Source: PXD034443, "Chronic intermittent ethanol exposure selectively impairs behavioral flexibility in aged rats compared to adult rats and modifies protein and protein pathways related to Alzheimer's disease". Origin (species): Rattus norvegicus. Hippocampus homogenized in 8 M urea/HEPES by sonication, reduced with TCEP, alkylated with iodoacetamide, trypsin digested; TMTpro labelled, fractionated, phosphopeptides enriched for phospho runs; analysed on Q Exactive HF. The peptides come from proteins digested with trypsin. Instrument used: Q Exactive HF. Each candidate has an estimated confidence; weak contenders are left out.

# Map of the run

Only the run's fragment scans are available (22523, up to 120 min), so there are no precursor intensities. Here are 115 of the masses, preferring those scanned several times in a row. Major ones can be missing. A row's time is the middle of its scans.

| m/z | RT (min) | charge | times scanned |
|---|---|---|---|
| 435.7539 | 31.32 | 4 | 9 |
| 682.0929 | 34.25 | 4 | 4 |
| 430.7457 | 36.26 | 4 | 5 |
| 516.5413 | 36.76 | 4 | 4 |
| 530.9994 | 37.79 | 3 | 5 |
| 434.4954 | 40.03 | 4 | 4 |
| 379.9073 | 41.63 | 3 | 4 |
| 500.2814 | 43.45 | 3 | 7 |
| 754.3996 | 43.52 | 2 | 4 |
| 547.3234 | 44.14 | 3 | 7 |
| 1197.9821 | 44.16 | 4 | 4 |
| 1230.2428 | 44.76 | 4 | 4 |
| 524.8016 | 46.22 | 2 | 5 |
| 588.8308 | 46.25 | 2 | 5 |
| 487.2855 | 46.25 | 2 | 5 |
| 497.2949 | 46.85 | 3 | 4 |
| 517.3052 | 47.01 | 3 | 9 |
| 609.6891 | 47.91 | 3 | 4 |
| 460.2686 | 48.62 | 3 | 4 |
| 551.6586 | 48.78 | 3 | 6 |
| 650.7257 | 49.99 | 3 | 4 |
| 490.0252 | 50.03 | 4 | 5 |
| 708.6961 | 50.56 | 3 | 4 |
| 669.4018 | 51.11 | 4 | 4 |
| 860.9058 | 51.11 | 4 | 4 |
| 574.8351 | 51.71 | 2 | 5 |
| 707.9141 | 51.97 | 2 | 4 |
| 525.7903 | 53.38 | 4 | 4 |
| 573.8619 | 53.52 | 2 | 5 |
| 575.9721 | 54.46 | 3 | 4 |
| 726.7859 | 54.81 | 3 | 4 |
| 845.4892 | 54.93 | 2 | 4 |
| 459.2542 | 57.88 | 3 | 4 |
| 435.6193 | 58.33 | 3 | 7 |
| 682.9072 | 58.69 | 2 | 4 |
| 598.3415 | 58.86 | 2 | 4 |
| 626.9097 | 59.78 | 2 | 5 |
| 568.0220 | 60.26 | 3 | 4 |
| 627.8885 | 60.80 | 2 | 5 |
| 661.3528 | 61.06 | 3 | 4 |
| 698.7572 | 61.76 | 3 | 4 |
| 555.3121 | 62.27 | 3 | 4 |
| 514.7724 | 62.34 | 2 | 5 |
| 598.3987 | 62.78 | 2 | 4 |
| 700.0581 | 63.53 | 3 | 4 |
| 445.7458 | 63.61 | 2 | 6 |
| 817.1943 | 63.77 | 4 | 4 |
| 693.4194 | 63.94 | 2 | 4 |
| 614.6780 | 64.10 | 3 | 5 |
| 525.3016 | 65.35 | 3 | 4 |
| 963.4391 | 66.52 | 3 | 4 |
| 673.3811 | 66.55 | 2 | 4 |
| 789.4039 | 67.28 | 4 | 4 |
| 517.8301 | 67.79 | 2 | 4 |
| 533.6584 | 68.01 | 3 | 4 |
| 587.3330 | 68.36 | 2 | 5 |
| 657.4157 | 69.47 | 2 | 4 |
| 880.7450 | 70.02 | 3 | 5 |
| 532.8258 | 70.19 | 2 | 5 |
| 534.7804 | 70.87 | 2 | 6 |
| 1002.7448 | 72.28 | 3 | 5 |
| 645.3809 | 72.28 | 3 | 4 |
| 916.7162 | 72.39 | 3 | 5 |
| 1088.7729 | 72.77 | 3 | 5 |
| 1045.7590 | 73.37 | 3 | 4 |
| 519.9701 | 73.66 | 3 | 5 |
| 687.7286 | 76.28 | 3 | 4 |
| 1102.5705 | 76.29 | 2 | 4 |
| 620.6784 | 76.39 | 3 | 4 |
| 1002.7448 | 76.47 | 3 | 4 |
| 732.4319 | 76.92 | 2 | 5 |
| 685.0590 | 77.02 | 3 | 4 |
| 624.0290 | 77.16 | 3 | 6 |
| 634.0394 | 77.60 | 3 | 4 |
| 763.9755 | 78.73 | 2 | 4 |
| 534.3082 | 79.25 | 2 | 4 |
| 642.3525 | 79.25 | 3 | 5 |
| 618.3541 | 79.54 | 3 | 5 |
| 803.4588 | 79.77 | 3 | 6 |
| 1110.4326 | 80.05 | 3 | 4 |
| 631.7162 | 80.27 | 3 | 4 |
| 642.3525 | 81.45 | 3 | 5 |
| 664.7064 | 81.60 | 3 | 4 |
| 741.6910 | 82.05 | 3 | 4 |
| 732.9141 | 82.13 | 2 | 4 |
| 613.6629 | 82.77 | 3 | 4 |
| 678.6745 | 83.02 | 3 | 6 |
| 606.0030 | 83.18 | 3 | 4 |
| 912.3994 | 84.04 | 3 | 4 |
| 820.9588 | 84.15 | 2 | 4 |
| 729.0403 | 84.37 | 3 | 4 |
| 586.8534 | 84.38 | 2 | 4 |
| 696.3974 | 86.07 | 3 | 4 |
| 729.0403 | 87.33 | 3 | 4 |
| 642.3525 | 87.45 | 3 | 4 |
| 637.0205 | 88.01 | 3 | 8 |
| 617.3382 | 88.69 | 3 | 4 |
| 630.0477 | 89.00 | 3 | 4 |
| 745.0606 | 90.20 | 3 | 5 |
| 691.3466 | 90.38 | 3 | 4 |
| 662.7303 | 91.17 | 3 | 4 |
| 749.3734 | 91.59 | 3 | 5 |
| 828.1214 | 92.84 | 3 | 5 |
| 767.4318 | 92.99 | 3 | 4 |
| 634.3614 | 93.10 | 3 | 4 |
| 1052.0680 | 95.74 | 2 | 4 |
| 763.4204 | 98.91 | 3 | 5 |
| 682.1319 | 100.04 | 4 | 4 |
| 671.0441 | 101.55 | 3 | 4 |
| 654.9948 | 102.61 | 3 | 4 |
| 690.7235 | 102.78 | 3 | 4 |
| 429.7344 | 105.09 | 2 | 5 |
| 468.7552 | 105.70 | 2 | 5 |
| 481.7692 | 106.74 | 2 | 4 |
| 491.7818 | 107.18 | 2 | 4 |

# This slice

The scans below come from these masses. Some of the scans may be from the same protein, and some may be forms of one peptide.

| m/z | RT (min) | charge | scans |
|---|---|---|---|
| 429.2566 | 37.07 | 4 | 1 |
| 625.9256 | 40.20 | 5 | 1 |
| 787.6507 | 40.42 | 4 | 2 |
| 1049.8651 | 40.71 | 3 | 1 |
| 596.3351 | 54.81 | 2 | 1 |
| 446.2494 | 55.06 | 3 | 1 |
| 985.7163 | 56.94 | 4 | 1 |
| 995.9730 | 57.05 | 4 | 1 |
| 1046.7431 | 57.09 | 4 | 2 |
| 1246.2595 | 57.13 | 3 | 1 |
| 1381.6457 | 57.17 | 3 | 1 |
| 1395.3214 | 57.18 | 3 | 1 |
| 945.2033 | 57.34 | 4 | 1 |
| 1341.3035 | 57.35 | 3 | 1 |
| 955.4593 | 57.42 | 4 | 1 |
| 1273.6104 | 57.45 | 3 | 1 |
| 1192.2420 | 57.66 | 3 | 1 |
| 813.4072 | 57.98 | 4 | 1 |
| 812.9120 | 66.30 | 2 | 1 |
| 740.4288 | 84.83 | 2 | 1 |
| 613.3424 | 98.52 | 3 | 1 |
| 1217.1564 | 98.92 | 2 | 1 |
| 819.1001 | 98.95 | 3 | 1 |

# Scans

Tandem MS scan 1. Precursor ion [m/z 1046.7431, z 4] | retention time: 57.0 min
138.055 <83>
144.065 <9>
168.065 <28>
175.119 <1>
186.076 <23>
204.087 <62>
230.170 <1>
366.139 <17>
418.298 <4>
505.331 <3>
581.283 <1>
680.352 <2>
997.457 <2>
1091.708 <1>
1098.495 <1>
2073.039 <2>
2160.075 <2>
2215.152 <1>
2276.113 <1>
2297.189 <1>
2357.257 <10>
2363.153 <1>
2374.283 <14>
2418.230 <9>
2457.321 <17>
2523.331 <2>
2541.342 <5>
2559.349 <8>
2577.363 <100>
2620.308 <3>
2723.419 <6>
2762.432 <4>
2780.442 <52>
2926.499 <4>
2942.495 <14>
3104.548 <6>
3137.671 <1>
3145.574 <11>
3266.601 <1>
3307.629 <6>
Plausible peptides:
1. [TMTpro]-ISPGK[TMTpro]N[Glycan:HexNAc5Hex4Fuc1]ATGMEVGWYR, 90%
Source protein: Myelin-oligodendrocyte glycoprotein (Mog, Q63345)
Identified fragments: ox HexNAc fragment (138.06); ox HexNAc fragment (144.07); ox HexNAc-2H2O (168.07); y1 (175.12); ox HexNAc-H2O (186.08); ox HexNAc (204.09); ox HexHexNAc (366.14); b1 (418.30); b2 (505.33); y4 (581.28); y5 (680.35); y8 (997.46); b5 (1091.71); y9 (1098.50); Y0 (2374.28); Y1 (2577.36); Y1+Fuc (2723.42); Y2 (2780.44); Y2+Fuc (2926.50); Y3 (2942.50); Y4 (3104.55); Y5 (3266.60)

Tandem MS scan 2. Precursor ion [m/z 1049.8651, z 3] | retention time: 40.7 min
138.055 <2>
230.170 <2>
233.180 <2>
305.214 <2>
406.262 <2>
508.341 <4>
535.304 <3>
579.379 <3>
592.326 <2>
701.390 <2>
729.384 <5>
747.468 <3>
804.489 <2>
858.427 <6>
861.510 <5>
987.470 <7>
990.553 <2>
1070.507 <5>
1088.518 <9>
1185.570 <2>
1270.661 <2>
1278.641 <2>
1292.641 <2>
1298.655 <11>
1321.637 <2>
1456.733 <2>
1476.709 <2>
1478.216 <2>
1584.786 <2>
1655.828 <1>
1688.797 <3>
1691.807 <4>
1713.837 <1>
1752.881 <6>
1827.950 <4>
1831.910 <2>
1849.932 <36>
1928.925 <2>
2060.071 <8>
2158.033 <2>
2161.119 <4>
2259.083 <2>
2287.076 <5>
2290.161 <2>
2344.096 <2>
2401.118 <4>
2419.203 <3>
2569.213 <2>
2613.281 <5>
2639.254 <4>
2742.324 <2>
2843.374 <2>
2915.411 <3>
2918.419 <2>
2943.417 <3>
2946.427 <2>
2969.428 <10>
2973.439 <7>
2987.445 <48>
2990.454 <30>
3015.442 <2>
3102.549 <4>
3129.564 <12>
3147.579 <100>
Plausible peptides: unknown

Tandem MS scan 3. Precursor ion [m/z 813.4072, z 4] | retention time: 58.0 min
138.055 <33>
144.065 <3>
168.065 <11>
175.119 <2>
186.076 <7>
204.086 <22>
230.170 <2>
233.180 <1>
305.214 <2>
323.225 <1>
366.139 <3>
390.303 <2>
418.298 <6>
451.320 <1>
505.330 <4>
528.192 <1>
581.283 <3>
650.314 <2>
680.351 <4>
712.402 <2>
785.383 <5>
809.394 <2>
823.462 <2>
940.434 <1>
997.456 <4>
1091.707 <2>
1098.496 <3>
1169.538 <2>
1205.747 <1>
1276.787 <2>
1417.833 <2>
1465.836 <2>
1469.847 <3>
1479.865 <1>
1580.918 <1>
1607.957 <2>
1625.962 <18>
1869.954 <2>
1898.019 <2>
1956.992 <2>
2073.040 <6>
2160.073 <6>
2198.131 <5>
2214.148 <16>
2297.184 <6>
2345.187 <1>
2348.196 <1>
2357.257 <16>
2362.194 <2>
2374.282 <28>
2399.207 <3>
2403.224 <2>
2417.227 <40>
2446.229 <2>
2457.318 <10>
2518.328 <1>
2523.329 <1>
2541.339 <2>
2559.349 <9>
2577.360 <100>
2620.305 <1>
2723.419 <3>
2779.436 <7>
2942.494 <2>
Plausible peptides:
1. [TMTpro]-ISPGK[TMTpro]N[Glycan:HexNAc2Hex2Fuc1]ATGMEVGWYR, 90%
Source protein: Myelin-oligodendrocyte glycoprotein (Mog, Q63345)
Identified fragments: ox HexNAc fragment (138.06); ox HexNAc fragment (144.07); ox HexNAc-2H2O (168.07); y1 (175.12); ox HexNAc-H2O (186.08); ox HexNAc (204.09); cleaved tag (305.21); ox HexHexNAc (366.14); a1 (390.30); b1 (418.30); b2 (505.33); ox Hex2HexNAc (528.19); y4 (581.28); y5 (680.35); y6 (809.39); y7 (940.43); y8 (997.46); b5 (1091.71); y9 (1098.50); y10 (1169.54); b6 (1205.75); b7 (1276.79); b9-17 (1417.83); y14 (1869.95); y15 (1956.99); Y0 (2374.28); Y1 (2577.36); Y1+Fuc (2723.42); Y3 (2942.49)

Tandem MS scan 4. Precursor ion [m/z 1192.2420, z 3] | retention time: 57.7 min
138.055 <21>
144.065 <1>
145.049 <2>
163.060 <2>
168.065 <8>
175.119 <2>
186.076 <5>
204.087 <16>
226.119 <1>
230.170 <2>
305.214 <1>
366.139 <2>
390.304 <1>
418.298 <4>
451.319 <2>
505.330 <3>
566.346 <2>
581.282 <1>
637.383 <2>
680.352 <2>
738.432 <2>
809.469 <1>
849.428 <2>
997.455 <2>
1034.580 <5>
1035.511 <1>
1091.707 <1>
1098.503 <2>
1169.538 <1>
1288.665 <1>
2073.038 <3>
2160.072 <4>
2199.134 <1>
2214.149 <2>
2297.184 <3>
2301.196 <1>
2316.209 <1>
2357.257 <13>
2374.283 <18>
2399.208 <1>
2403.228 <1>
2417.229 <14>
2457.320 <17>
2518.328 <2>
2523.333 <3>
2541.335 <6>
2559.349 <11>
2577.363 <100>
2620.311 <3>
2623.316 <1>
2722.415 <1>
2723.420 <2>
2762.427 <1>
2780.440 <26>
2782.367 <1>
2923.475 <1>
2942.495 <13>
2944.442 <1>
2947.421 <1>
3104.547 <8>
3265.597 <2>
Plausible peptides:
1. [TMTpro]-ISPGK[TMTpro]N[Glycan:HexNAc2Hex4Fuc1]ATGMEVGWYR, 90%
Source protein: Myelin-oligodendrocyte glycoprotein (Mog, Q63345)
Identified fragments: ox HexNAc fragment (138.06); ox HexNAc fragment (144.07); ox HexNAc-2H2O (168.07); y1 (175.12); ox HexNAc-H2O (186.08); ox HexNAc (204.09); cleaved tag (305.21); ox HexHexNAc (366.14); a1 (390.30); b1 (418.30); b2 (505.33); y4 (581.28); y5 (680.35); y8 (997.46); Y4^3+ (1035.51); b5 (1091.71); y9 (1098.50); y10 (1169.54); Y0 (2374.28); Y1 (2577.36); Y1+Fuc (2723.42); Y2 (2780.44); Y3 (2942.50); Y4 (3104.55)

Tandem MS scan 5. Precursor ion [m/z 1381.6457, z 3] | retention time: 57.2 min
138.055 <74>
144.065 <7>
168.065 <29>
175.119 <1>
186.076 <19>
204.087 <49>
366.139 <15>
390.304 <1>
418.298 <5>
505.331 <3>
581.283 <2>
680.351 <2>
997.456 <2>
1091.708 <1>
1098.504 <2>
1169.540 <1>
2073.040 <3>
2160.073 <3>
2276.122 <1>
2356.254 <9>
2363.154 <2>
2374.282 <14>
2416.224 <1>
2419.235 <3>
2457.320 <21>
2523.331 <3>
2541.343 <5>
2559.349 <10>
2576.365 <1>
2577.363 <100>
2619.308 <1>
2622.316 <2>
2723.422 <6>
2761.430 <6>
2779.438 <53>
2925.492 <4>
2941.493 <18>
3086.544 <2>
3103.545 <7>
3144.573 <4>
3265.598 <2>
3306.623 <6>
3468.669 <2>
Plausible peptides:
1. [TMTpro]-ISPGK[TMTpro]N[Glycan:HexNAc4Hex5Fuc1]ATGMEVGWYR, 90%
Source protein: Myelin-oligodendrocyte glycoprotein (Mog, Q63345)
Identified fragments: ox HexNAc fragment (138.06); ox HexNAc fragment (144.07); ox HexNAc-2H2O (168.07); y1 (175.12); ox HexNAc-H2O (186.08); ox HexNAc (204.09); ox HexHexNAc (366.14); a1 (390.30); b1 (418.30); b2 (505.33); y4 (581.28); y5 (680.35); y8 (997.46); b5 (1091.71); y9 (1098.50); y10 (1169.54); Y0 (2374.28); Y1 (2577.36); Y1+Fuc (2723.42)

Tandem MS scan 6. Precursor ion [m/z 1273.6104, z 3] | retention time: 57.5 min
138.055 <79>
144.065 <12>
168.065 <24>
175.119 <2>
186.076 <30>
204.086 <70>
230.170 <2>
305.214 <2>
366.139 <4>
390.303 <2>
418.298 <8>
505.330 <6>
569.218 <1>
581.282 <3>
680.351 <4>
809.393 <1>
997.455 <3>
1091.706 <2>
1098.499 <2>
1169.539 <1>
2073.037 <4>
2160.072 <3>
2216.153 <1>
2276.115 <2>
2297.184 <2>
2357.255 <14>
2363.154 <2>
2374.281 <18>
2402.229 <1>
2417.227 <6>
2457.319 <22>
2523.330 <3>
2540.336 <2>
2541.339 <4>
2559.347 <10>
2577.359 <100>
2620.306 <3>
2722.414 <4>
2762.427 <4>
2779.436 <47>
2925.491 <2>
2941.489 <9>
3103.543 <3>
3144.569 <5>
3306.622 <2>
Plausible peptides:
1. [TMTpro]-ISPGK[TMTpro]NATGMEVGWYR with an N-glycan of about 1445 Da, composition not settled, 90%
Source protein: Myelin-oligodendrocyte glycoprotein (Mog, Q63345)
Identified fragments: ox HexNAc fragment (138.06); ox HexNAc fragment (144.07); ox HexNAc-2H2O (168.07); y1 (175.12); ox HexNAc-H2O (186.08); ox HexNAc (204.09); cleaved tag (305.21); ox HexHexNAc (366.14); a1 (390.30); b1 (418.30); b2 (505.33); y4 (581.28); y5 (680.35); y6 (809.39); y8 (997.46); b5 (1091.71); y9 (1098.50); y10 (1169.54); Y0 (2374.28); Y1 (2577.36)

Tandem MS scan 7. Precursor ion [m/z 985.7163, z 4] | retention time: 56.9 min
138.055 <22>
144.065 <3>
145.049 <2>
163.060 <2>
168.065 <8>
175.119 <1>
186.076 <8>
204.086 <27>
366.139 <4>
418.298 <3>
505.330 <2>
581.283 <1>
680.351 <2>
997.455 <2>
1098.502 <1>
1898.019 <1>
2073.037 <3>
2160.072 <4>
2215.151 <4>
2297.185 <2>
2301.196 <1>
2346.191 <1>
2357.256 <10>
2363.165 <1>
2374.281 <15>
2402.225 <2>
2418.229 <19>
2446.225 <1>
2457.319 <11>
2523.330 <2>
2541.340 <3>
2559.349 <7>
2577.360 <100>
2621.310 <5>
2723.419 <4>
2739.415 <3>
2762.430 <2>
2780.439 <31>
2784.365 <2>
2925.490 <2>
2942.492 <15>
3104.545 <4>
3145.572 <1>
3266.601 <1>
Plausible peptides:
1. [TMTpro]-ISPGK[TMTpro]N[Glycan:HexNAc3Hex5Fuc1]ATGMEVGWYR, 90%
Source protein: Myelin-oligodendrocyte glycoprotein (Mog, Q63345)
Identified fragments: ox HexNAc fragment (138.06); ox HexNAc fragment (144.07); ox HexNAc-2H2O (168.07); y1 (175.12); ox HexNAc-H2O (186.08); ox HexNAc (204.09); ox HexHexNAc (366.14); b1 (418.30); b2 (505.33); y4 (581.28); y5 (680.35); y8 (997.46); y9 (1098.50); Y0 (2374.28); Y1 (2577.36); Y1+Fuc (2723.42); Y2 (2780.44); Y3 (2942.49); Y4 (3104.55); Y5 (3266.60)

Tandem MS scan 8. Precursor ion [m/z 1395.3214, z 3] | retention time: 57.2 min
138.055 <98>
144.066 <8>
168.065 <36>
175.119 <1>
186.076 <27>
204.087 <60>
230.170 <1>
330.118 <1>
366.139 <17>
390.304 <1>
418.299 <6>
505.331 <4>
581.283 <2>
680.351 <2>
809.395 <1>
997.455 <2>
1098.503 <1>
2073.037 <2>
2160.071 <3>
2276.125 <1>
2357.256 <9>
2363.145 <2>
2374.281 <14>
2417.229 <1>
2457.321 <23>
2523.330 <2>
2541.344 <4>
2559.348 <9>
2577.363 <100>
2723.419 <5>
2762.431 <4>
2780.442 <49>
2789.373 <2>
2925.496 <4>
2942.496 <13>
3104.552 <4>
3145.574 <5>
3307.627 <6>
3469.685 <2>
Plausible peptides:
1. [TMTpro]-ISPGK[TMTpro]N[Glycan:HexNAc5Hex4Fuc1]ATGMEVGWYR, 90%
Source protein: Myelin-oligodendrocyte glycoprotein (Mog, Q63345)
Identified fragments: ox HexNAc fragment (138.06); ox HexNAc fragment (144.07); ox HexNAc-2H2O (168.07); y1 (175.12); ox HexNAc-H2O (186.08); ox HexNAc (204.09); ox HexHexNAc (366.14); a1 (390.30); b1 (418.30); b2 (505.33); y4 (581.28); y5 (680.35); y6 (809.40); y8 (997.46); y9 (1098.50); Y0 (2374.28); Y1 (2577.36); Y1+Fuc (2723.42); Y2 (2780.44); Y3 (2942.50); Y4 (3104.55)

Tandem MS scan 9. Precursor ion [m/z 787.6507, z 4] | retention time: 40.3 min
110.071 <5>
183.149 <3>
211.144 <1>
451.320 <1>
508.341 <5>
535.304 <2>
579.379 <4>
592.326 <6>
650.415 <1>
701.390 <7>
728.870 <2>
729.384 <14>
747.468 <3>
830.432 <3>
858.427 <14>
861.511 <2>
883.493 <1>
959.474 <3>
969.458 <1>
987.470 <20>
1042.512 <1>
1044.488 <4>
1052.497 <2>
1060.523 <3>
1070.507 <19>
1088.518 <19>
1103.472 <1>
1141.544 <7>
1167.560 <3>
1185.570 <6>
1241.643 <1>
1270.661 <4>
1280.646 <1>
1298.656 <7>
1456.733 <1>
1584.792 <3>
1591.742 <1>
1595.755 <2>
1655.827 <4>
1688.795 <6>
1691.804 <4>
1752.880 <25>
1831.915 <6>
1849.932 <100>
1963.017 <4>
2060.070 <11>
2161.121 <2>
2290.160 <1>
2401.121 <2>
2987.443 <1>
Plausible peptides:
1. [TMTpro]-TEGHEETPLPPAQSQTQEGGPAAGK[TMTpro] with a sodium ion in place of a proton (+21.982 Da) (unlocalised), 90%
Source protein: Microtubule-associated protein 6 (Map6, Q63560)
Identified fragments: imm H (110.07); int. PL-28 (183.15); int. PL (211.14); y1 (451.32); y2 (508.34); b2 (535.30); y3 (579.38); b3 (592.33); y4 (650.42); a4 (701.39); y12^2+ (728.87); b4 (729.38); y5 (747.47); a5 (830.43); b5 (858.43); y7 (861.51); a6 (959.47); b6-18 (969.46); b6 (987.47); a7 (1060.52); b7-18 (1070.51); b7 (1088.52); b8-18 (1167.56); b8 (1185.57); y10 (1241.64); a9 (1270.66); b9-18 (1280.65); b9 (1298.66); y12 (1456.73); y13 (1584.79); y14 (1655.83); y15 (1752.88); y16-18 (1831.92); y16 (1849.93); y17 (1963.02); y18 (2060.07); y19 (2161.12); y20 (2290.16); b20 (2401.12)

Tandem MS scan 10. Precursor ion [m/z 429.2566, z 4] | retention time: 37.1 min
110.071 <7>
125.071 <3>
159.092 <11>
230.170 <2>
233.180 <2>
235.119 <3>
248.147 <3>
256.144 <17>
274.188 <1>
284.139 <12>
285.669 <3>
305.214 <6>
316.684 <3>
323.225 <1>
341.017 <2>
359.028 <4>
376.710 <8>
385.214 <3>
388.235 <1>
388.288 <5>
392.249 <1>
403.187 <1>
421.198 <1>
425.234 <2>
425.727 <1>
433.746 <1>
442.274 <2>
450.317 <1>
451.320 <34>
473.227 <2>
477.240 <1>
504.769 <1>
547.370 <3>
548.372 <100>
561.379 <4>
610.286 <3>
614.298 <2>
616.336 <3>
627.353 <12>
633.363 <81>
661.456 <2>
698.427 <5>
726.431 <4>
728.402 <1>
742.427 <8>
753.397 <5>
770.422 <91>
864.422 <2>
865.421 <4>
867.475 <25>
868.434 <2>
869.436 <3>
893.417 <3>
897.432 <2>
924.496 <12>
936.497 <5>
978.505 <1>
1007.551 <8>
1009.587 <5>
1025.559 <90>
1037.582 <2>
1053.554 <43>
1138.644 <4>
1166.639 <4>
Plausible peptides:
1. [TMTpro]-RGDHPWIPK[TMTpro], 99%
Source protein: Microtubule-associated protein 6 (Map6, Q63560)
Identified fragments: imm H (110.07); imm W (159.09); int. HP (235.12); int. PW-28 (256.14); int. PW (284.14); cleaved tag (305.21); b4-18^2+ (376.71); int. HPW (421.20); b5-18^2+ (425.23); b5-17^2+ (425.73); y1 (451.32); y2 (548.37); b3-17 (616.34); y8^2+ (627.35); b3 (633.36); y3 (661.46); a4 (742.43); b4-17 (753.40); b4 (770.42); b5 (867.48); a6 (1025.56); b6 (1053.55); a7 (1138.64); b7 (1166.64)

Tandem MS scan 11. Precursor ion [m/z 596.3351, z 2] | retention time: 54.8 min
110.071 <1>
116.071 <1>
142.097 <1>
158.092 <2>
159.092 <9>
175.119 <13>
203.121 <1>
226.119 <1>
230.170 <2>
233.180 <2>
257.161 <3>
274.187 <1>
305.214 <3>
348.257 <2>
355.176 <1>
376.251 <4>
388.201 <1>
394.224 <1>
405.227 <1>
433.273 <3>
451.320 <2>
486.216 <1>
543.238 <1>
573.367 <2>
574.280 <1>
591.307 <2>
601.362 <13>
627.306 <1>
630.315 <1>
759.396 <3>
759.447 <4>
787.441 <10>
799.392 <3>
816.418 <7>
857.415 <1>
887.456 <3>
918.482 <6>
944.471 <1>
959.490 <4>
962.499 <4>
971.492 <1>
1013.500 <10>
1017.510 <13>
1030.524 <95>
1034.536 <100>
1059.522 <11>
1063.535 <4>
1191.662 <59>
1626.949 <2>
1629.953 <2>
Plausible peptides:
1. [TMTpro]-AGPAWMVR, 99%
Source protein: Microtubule-associated protein 6 (Map6, Q63560)
Identified fragments: y1-17 (158.09); imm W (159.09); y1 (175.12); y2-17 (257.16); y2 (274.19); cleaved tag (305.21); a1 (348.26); b1 (376.25); y3-17 (388.20); y3 (405.23); b2 (433.27); a4 (573.37); y4-17 (574.28); y4 (591.31); b4 (601.36); y6 (759.40); a5 (759.45); b5 (787.44); y7-17 (799.39); y7 (816.42); b6 (918.48); precursor (1191.66)

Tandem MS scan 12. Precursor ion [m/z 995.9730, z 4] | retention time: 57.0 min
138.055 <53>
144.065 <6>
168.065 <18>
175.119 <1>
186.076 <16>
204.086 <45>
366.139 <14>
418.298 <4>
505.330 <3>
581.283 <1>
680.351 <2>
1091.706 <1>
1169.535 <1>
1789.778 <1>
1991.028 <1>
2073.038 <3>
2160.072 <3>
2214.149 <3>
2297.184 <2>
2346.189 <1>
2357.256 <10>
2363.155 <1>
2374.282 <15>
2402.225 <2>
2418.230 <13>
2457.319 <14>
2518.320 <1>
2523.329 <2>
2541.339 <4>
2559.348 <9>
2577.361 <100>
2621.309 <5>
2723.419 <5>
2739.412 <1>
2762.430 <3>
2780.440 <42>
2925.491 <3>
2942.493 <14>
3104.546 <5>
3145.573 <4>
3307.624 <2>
Plausible peptides:
1. [TMTpro]-ISPGK[TMTpro]N[Glycan:HexNAc4Hex4Fuc1]ATGMEVGWYR, 90%
Source protein: Myelin-oligodendrocyte glycoprotein (Mog, Q63345)
Identified fragments: ox HexNAc fragment (138.06); ox HexNAc fragment (144.07); ox HexNAc-2H2O (168.07); y1 (175.12); ox HexNAc-H2O (186.08); ox HexNAc (204.09); ox HexHexNAc (366.14); b1 (418.30); b2 (505.33); y4 (581.28); y5 (680.35); b5 (1091.71); y10 (1169.54); Y0 (2374.28); Y1 (2577.36); Y1+Fuc (2723.42); Y2 (2780.44); Y3 (2942.49); Y4 (3104.55)

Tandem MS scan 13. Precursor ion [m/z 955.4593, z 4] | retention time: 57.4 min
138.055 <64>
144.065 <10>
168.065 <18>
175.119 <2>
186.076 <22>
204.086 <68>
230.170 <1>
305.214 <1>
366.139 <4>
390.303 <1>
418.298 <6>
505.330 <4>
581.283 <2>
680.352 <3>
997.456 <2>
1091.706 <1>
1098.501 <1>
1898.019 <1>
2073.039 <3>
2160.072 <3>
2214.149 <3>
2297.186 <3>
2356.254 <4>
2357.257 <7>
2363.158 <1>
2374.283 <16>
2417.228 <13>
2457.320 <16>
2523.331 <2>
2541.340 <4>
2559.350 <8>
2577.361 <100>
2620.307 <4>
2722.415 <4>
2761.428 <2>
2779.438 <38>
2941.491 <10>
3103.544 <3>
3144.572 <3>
Plausible peptides:
1. [TMTpro]-ISPGK[TMTpro]NATGMEVGWYR, glycosylated (about 1445 Da of glycan, composition uncertain), 90%
Source protein: Myelin-oligodendrocyte glycoprotein (Mog, Q63345)
Identified fragments: ox HexNAc fragment (138.06); ox HexNAc fragment (144.07); ox HexNAc-2H2O (168.07); y1 (175.12); ox HexNAc-H2O (186.08); ox HexNAc (204.09); cleaved tag (305.21); ox HexHexNAc (366.14); a1 (390.30); b1 (418.30); b2 (505.33); y4 (581.28); y5 (680.35); y8 (997.46); b5 (1091.71); y9 (1098.50); Y0 (2374.28); Y1 (2577.36)

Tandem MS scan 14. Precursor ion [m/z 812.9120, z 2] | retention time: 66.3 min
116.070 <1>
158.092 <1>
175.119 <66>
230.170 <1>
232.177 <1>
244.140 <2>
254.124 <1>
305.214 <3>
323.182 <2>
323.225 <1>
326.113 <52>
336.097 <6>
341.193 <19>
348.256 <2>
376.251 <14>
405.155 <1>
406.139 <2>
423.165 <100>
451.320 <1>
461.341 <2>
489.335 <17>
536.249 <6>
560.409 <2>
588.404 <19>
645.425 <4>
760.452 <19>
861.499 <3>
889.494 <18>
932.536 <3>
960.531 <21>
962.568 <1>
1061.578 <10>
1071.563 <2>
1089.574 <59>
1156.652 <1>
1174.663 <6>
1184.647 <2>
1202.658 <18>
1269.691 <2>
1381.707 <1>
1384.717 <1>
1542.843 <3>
Plausible peptides:
1. [TMTpro]-ALVGDEAELPC[Trioxidation]R, 90%
Source protein: Myelin-oligodendrocyte glycoprotein (Mog, Q63345)
Identified fragments: y1-17 (158.09); y1 (175.12); cleaved tag (305.21); y2 (326.11); a1 (348.26); b1 (376.25); y3-18 (405.16); y3-17 (406.14); y3 (423.17); a2 (461.34); b2 (489.34); y4 (536.25); a3 (560.41); b3 (588.40); b4 (645.43); b5 (760.45); a6 (861.50); b6 (889.49); a7 (932.54); b7 (960.53); a8 (1061.58); b8-18 (1071.56); b8 (1089.57); a9 (1174.66); b9-18 (1184.65); b9 (1202.66)

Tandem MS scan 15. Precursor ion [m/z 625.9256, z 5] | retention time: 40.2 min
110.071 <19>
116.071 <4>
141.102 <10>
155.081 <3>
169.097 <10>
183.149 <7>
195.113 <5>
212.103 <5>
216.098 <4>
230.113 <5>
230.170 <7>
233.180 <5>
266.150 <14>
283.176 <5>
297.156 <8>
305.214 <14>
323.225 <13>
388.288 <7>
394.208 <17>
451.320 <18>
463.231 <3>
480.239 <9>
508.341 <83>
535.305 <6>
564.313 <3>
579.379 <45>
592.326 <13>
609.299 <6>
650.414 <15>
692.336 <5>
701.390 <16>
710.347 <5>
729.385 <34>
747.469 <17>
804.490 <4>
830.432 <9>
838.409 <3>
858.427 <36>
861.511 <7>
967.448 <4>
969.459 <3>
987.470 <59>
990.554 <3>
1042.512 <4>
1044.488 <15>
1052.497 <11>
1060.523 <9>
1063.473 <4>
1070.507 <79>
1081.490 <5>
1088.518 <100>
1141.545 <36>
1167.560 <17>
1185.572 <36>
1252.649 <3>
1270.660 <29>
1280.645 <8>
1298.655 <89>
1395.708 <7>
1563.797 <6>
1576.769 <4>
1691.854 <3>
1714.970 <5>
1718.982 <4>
Relative to scan 9, this peptide measures about 21.98 Da lighter. Shared peaks include scan 9's b8, b9, y1, y2, y3, y4, y5 and y7.
Plausible peptides:
1. [TMTpro]-TEGHEETPLPPAQSQTQEGGPAAGK[TMTpro], 99%
Source protein: Microtubule-associated protein 6 (Map6, Q63560)
Identified fragments: imm H (110.07); int. PA-28 (141.10); int. GP (155.08); int. PA (169.10); int. PP (195.11); int. GGP (212.10); int. QS (216.10); int. QT (230.11); int. PPA (266.15); int. PAQ (297.16); cleaved tag (305.21); int. PPAQ (394.21); y1 (451.32); y2 (508.34); b2 (535.31); y3 (579.38); b3 (592.33); int. PPAQSQ (609.30); y4 (650.41); a4 (701.39); b4 (729.39); y5 (747.47); y6 (804.49); a5 (830.43); b5 (858.43); y7 (861.51); b6-18 (969.46); b6 (987.47); y8 (990.55); a7 (1060.52); b7-18 (1070.51); b7 (1088.52); b8-18 (1167.56); b8 (1185.57); a9 (1270.66); b9-18 (1280.65); b9 (1298.66); b10 (1395.71); b12 (1563.80); b13 (1691.85)

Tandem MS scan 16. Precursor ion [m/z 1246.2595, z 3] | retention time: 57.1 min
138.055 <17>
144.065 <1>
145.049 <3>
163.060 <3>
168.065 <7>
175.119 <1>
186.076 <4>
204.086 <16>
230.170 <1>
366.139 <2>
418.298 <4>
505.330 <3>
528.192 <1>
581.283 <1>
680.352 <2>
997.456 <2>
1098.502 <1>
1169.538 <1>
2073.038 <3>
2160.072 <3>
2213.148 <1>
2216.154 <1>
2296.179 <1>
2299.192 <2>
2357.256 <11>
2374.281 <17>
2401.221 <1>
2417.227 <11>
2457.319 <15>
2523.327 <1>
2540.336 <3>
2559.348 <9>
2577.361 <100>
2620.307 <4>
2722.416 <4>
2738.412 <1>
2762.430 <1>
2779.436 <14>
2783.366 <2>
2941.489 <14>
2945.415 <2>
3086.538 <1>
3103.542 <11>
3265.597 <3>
Plausible peptides:
1. [TMTpro]-ISPGK[TMTpro]NATGMEVGWYR carrying about 1362 Da of N-glycan of unsettled composition, 90%
Source protein: Myelin-oligodendrocyte glycoprotein (Mog, Q63345)
Identified fragments: ox HexNAc fragment (138.06); ox HexNAc fragment (144.07); ox HexNAc-2H2O (168.07); y1 (175.12); ox HexNAc-H2O (186.08); ox HexNAc (204.09); ox HexHexNAc (366.14); b1 (418.30); b2 (505.33); ox Hex2HexNAc (528.19); y4 (581.28); y5 (680.35); y8 (997.46); y9 (1098.50); y10 (1169.54); Y0 (2374.28); Y1 (2577.36)

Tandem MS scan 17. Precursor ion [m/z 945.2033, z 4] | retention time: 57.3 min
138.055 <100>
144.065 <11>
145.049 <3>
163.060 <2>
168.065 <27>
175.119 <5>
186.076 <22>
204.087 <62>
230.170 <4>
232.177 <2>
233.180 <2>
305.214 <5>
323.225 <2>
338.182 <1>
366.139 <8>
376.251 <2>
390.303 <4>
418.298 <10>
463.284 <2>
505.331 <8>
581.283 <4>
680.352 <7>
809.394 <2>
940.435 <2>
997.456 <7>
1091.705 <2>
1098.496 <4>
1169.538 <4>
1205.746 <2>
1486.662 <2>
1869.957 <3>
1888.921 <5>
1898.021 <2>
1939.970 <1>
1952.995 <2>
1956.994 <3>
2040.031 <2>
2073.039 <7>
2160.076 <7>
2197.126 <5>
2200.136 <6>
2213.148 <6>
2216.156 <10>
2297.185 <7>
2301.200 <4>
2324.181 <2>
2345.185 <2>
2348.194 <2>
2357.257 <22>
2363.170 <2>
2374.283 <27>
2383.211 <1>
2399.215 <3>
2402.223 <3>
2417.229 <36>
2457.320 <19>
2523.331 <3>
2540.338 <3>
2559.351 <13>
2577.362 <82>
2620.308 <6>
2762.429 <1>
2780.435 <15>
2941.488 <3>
Plausible peptides:
1. [TMTpro]-ISPGK[TMTpro]NATGMEVGWYR plus an N-glycan near 1404 Da; its composition is open, 90%
Source protein: Myelin-oligodendrocyte glycoprotein (Mog, Q63345)
Identified fragments: ox HexNAc fragment (138.06); ox HexNAc fragment (144.07); ox HexNAc-2H2O (168.07); y1 (175.12); ox HexNAc-H2O (186.08); ox HexNAc (204.09); cleaved tag (305.21); y2 (338.18); ox HexHexNAc (366.14); a1 (390.30); b1 (418.30); b2 (505.33); y4 (581.28); y5 (680.35); y6 (809.39); y7 (940.44); y8 (997.46); b5 (1091.71); y9 (1098.50); y10 (1169.54); b6 (1205.75); y14 (1869.96); y15-17 (1939.97); y15 (1956.99); Y0 (2374.28); Y1 (2577.36); Y2 (2780.44)

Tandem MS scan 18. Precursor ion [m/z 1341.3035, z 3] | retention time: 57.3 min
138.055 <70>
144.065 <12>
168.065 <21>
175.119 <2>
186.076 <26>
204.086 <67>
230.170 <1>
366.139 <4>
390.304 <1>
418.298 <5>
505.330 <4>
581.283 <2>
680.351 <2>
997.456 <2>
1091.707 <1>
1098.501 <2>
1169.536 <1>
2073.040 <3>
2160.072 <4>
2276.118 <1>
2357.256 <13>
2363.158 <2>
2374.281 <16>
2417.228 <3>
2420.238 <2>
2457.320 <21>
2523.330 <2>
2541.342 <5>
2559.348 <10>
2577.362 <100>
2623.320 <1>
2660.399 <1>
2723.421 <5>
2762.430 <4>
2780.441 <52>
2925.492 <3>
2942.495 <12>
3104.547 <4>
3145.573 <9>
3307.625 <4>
Plausible peptides:
1. [TMTpro]-ISPGK[TMTpro]N[Glycan:HexNAc5Hex3Fuc1]ATGMEVGWYR, 90%
Source protein: Myelin-oligodendrocyte glycoprotein (Mog, Q63345)
Identified fragments: ox HexNAc fragment (138.06); ox HexNAc fragment (144.07); ox HexNAc-2H2O (168.07); y1 (175.12); ox HexNAc-H2O (186.08); ox HexNAc (204.09); ox HexHexNAc (366.14); a1 (390.30); b1 (418.30); b2 (505.33); y4 (581.28); y5 (680.35); y8 (997.46); b5 (1091.71); y9 (1098.50); y10 (1169.54); Y0 (2374.28); Y1 (2577.36); Y1+Fuc (2723.42); Y2 (2780.44); Y3 (2942.50); Y4 (3104.55)

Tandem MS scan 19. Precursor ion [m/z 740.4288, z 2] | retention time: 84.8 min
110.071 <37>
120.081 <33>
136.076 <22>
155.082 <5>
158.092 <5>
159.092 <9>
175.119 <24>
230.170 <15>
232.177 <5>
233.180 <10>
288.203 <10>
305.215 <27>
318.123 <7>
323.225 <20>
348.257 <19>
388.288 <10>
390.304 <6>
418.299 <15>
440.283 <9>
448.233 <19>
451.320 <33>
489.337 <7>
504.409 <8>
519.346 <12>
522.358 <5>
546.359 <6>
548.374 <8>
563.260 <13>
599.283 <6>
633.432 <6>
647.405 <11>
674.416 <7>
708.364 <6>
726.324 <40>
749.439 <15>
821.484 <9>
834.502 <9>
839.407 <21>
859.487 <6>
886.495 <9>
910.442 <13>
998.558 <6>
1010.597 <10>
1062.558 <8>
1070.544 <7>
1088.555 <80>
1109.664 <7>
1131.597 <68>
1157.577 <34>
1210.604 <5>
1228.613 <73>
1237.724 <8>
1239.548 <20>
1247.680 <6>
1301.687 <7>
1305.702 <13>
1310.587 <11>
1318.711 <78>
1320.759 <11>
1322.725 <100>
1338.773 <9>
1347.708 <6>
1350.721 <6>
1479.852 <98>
Plausible peptides:
1. [TMTpro]-LAGQFLEELR, 90%
Source protein: Myelin-oligodendrocyte glycoprotein (Mog, Q63345)
Identified fragments: imm F (120.08); y1-17 (158.09); y1 (175.12); y2 (288.20); cleaved tag (305.22); a1 (390.30); b1 (418.30); b2 (489.34); b3 (546.36); b4 (674.42); b5 (821.48); y9 (1062.56); precursor (1479.85)

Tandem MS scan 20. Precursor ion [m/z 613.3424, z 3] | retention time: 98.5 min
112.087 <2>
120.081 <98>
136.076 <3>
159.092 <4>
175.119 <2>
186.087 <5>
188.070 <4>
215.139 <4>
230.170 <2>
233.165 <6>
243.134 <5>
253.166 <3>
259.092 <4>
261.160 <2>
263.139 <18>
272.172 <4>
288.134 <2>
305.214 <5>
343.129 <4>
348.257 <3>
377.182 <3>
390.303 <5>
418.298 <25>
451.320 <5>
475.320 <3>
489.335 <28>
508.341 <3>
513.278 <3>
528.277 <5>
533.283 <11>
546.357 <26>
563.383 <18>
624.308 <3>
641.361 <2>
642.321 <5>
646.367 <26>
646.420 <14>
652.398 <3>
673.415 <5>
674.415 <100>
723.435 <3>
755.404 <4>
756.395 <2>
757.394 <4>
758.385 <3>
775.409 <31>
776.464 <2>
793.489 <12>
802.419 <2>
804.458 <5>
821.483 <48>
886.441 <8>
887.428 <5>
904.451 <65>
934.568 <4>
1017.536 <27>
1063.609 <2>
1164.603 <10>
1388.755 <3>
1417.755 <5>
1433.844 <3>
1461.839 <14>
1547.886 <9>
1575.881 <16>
Against scan 19, this peptide measures about 358.16 Da heavier. The peaks in common include that scan's b1, b2, b3, b4 and b5. Moved by the same mass: scan 19's y1 to 533.28 (y4 here), y2 to 646.37 (y5 here).
Plausible peptides:
1. [TMTpro]-LAGQFLEELRNPF, 99%
Source protein: Myelin-oligodendrocyte glycoprotein (Mog, Q63345)
Identified fragments: imm R-17 (112.09); imm F (120.08); int. GQ (186.09); int. LE-28 (215.14); int. FL-28 (233.17); int. LE (243.13); int. EE (259.09); int. FL (261.16); y2 (263.14); cleaved tag (305.21); y3 (377.18); a1 (390.30); b1 (418.30); b2 (489.34); int. ELRN (513.28); int. EELR (528.28); y4 (533.28); b3 (546.36); y5 (646.37); a4 (646.42); b4 (674.42); y6-18 (757.39); y6-17 (758.39); y6 (775.41); a5 (793.49); b5-17 (804.46); b5 (821.48); y7-18 (886.44); y7-17 (887.43); y7 (904.45); b6 (934.57); y8 (1017.54); b7 (1063.61); y9 (1164.60); a10 (1433.84); b10 (1461.84); a11 (1547.89); b11 (1575.88)

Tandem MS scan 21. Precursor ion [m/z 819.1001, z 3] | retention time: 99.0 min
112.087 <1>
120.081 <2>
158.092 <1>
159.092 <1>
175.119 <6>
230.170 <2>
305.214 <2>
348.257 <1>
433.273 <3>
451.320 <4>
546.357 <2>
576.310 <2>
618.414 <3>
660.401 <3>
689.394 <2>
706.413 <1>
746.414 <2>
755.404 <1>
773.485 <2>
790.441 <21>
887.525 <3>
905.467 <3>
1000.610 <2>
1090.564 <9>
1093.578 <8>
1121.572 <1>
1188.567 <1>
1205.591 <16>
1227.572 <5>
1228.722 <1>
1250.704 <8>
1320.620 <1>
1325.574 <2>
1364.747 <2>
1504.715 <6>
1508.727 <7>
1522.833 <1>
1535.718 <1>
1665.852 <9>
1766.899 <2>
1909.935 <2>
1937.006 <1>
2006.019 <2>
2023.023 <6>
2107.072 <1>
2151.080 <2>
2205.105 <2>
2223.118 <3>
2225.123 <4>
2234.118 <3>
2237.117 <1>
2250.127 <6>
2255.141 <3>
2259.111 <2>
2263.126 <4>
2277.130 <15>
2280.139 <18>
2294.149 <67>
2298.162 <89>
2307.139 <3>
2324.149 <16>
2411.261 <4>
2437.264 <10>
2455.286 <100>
Plausible peptides:
1. [TMTpro]-QLNLNLLDNWDTLGSTVGR, carrying a sodium ion in place of a proton (+21.982 Da) at an undetermined site, 90%
Source protein: Apolipoprotein A-I (Apoa1, P04639)
Identified fragments: imm R-17 (112.09); y1-17 (158.09); imm W (159.09); y1 (175.12); cleaved tag (305.21); b1 (433.27); b2 (546.36); y6 (576.31); b3 (660.40); y7 (689.39); b4 (773.49); y8 (790.44); b5 (887.53); y9 (905.47); b6 (1000.61); y11-17 (1188.57); y11 (1205.59); b8 (1250.70); y12-17 (1325.57); b9 (1364.75); b11 (1665.85); b12 (1766.90); y17 (1909.94); b14 (1937.01); b15-18 (2006.02); y18 (2023.02); b16-18 (2107.07); precursor (2455.29)

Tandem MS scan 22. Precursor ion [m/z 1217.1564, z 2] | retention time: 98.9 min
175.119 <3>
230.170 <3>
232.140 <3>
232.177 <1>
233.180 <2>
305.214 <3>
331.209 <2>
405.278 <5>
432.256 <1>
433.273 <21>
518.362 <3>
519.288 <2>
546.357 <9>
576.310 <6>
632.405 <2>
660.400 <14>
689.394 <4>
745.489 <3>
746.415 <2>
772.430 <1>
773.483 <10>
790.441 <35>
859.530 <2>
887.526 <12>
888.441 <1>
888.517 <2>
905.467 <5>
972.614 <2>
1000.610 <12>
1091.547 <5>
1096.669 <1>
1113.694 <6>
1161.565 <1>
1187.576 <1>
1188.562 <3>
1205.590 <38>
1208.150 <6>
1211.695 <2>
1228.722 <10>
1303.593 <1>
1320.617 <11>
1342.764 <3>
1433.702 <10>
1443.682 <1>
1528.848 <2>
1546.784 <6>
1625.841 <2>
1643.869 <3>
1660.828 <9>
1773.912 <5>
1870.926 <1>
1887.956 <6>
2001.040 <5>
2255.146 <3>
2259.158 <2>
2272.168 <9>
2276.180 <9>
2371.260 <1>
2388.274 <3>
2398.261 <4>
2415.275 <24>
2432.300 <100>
Compared with scan 21, the neutral mass is about 21.98 Da lighter. The peaks in common include scan 21's b5, b6, y1, y6, y7, y8, y9 and y11. Moved by the same mass: that scan's b8 to 1228.72, b9 to 1342.76, b11 to 1643.87, y17 to 1887.96, y18 to 2001.04.
Plausible peptides:
1. [TMTpro]-QLNLNLLDNWDTLGSTVGR, 99%
Source protein: Apolipoprotein A-I (Apoa1, P04639)
Identified fragments: y1 (175.12); y2 (232.14); cleaved tag (305.21); y3 (331.21); a1 (405.28); y4 (432.26); b1 (433.27); a2 (518.36); y5 (519.29); b2 (546.36); y6 (576.31); a3 (632.41); b3 (660.40); y7 (689.39); a4 (745.49); y8-18 (772.43); b4 (773.48); y8 (790.44); a5 (859.53); b5 (887.53); y9-17 (888.44); y9 (905.47); a6 (972.61); b6 (1000.61); y10 (1091.55); b7-17 (1096.67); b7 (1113.69); y11-18 (1187.58); y11-17 (1188.56); y11 (1205.59); precursor-18^2+ (1208.15); b8-17 (1211.70); b8 (1228.72); y12-17 (1303.59); y12 (1320.62); b9 (1342.76); y13 (1433.70); b10 (1528.85); y14 (1546.78); b11 (1643.87); y15 (1660.83); y16 (1773.91); y17-17 (1870.93); y17 (1887.96); y18 (2001.04)

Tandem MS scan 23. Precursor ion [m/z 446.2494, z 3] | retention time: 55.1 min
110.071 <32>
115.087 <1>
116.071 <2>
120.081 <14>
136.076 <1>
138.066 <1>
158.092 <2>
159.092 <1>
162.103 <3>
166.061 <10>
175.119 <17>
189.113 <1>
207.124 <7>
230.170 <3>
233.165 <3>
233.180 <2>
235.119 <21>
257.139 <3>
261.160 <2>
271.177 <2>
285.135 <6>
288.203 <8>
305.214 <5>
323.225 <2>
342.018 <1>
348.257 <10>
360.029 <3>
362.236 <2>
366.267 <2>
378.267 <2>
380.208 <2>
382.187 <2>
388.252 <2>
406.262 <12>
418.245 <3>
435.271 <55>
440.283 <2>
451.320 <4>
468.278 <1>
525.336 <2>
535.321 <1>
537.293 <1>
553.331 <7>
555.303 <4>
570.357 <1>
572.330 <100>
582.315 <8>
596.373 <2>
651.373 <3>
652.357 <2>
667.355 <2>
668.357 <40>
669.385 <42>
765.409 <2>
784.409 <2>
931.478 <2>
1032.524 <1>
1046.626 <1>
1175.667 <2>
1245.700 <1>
Plausible peptides:
1. [TMTpro]-TFDPHFLR, 99%
Source protein: Myelin-oligodendrocyte glycoprotein (Mog, Q63345)
Identified fragments: imm H (110.07); imm F (120.08); y1-17 (158.09); y1 (175.12); int. PH-28 (207.12); int. FL-28 (233.17); int. PH (235.12); int. HF-28 (257.14); int. FL (261.16); y2-17 (271.18); int. HF (285.14); y2 (288.20); cleaved tag (305.21); a1 (378.27); int. PHF (382.19); b1 (406.26); y3-17 (418.25); y3 (435.27); a2 (525.34); b2-18 (535.32); b2 (553.33); y4-17 (555.30); y4 (572.33); y5-17 (652.36); b3 (668.36); y5 (669.39); b4 (765.41); y6 (784.41); y7 (931.48)

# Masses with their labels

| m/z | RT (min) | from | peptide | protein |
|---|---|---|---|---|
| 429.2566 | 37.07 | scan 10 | [TMTpro]-RGDHPWIPK[TMTpro] | Map6 |
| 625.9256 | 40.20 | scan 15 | [TMTpro]-TEGHEETPLPPAQSQTQEGGPAAGK[TMTpro] | Map6 |
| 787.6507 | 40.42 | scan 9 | [TMTpro]-TEGHEETPLPPAQSQTQEGGPAAGK[TMTpro] with a sodium ion in place of a proton (+21.982 Da) (unlocalised) | Map6 |
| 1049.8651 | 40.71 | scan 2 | unassigned | - |
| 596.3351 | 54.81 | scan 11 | [TMTpro]-AGPAWMVR | Map6 |
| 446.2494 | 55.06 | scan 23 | [TMTpro]-TFDPHFLR | Mog |
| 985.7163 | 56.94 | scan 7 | [TMTpro]-ISPGK[TMTpro]N[Glycan:HexNAc3Hex5Fuc1]ATGMEVGWYR | Mog |
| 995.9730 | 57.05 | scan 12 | [TMTpro]-ISPGK[TMTpro]N[Glycan:HexNAc4Hex4Fuc1]ATGMEVGWYR | Mog |
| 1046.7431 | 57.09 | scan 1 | [TMTpro]-ISPGK[TMTpro]N[Glycan:HexNAc5Hex4Fuc1]ATGMEVGWYR | Mog |
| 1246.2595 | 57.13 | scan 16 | [TMTpro]-ISPGK[TMTpro]NATGMEVGWYR plus an N-glycan near 1362 Da; its composition is open | Mog |
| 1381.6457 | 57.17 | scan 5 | [TMTpro]-ISPGK[TMTpro]N[Glycan:HexNAc4Hex5Fuc1]ATGMEVGWYR | Mog |
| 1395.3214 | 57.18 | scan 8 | [TMTpro]-ISPGK[TMTpro]N[Glycan:HexNAc5Hex4Fuc1]ATGMEVGWYR | Mog |
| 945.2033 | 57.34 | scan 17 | [TMTpro]-ISPGK[TMTpro]NATGMEVGWYR, glycosylated (about 1404 Da of glycan, composition uncertain) | Mog |
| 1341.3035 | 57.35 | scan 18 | [TMTpro]-ISPGK[TMTpro]N[Glycan:HexNAc5Hex3Fuc1]ATGMEVGWYR | Mog |
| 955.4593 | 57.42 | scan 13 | [TMTpro]-ISPGK[TMTpro]NATGMEVGWYR with an N-glycan of about 1445 Da, composition not settled | Mog |
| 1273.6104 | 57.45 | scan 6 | [TMTpro]-ISPGK[TMTpro]NATGMEVGWYR carrying about 1445 Da of N-glycan of unsettled composition | Mog |
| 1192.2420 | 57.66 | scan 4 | [TMTpro]-ISPGK[TMTpro]N[Glycan:HexNAc2Hex4Fuc1]ATGMEVGWYR | Mog |
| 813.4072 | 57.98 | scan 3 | [TMTpro]-ISPGK[TMTpro]N[Glycan:HexNAc2Hex2Fuc1]ATGMEVGWYR | Mog |
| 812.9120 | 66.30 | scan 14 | [TMTpro]-ALVGDEAELPC[Trioxidation]R | Mog |
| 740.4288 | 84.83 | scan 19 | [TMTpro]-LAGQFLEELR | Mog |
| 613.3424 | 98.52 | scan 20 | [TMTpro]-LAGQFLEELRNPF | Mog |
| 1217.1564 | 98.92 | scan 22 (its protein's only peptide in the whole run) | [TMTpro]-QLNLNLLDNWDTLGSTVGR | Apoa1 (rests on one peptide) |
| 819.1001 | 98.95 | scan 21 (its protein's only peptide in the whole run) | [TMTpro]-QLNLNLLDNWDTLGSTVGR + a sodium ion in place of a proton (+21.982 Da) (site open) | Apoa1 (rests on one peptide) |

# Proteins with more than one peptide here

- Scans 1, 3, 4, 5, 6, 7, 8, 12, 13, 14, 16, 17, 18, 19, 20 and 23: 5 peptides of Myelin-oligodendrocyte glycoprotein (Mog, Q63345). These scans cover residues 41-68, 194-201 and 233-245 of its 245 residues.
- Scans 9, 10, 11 and 15: 3 peptides of Microtubule-associated protein 6 (Map6, Q63560). These scans cover residues 166-174, 340-364 and 423-430 of its 952 residues.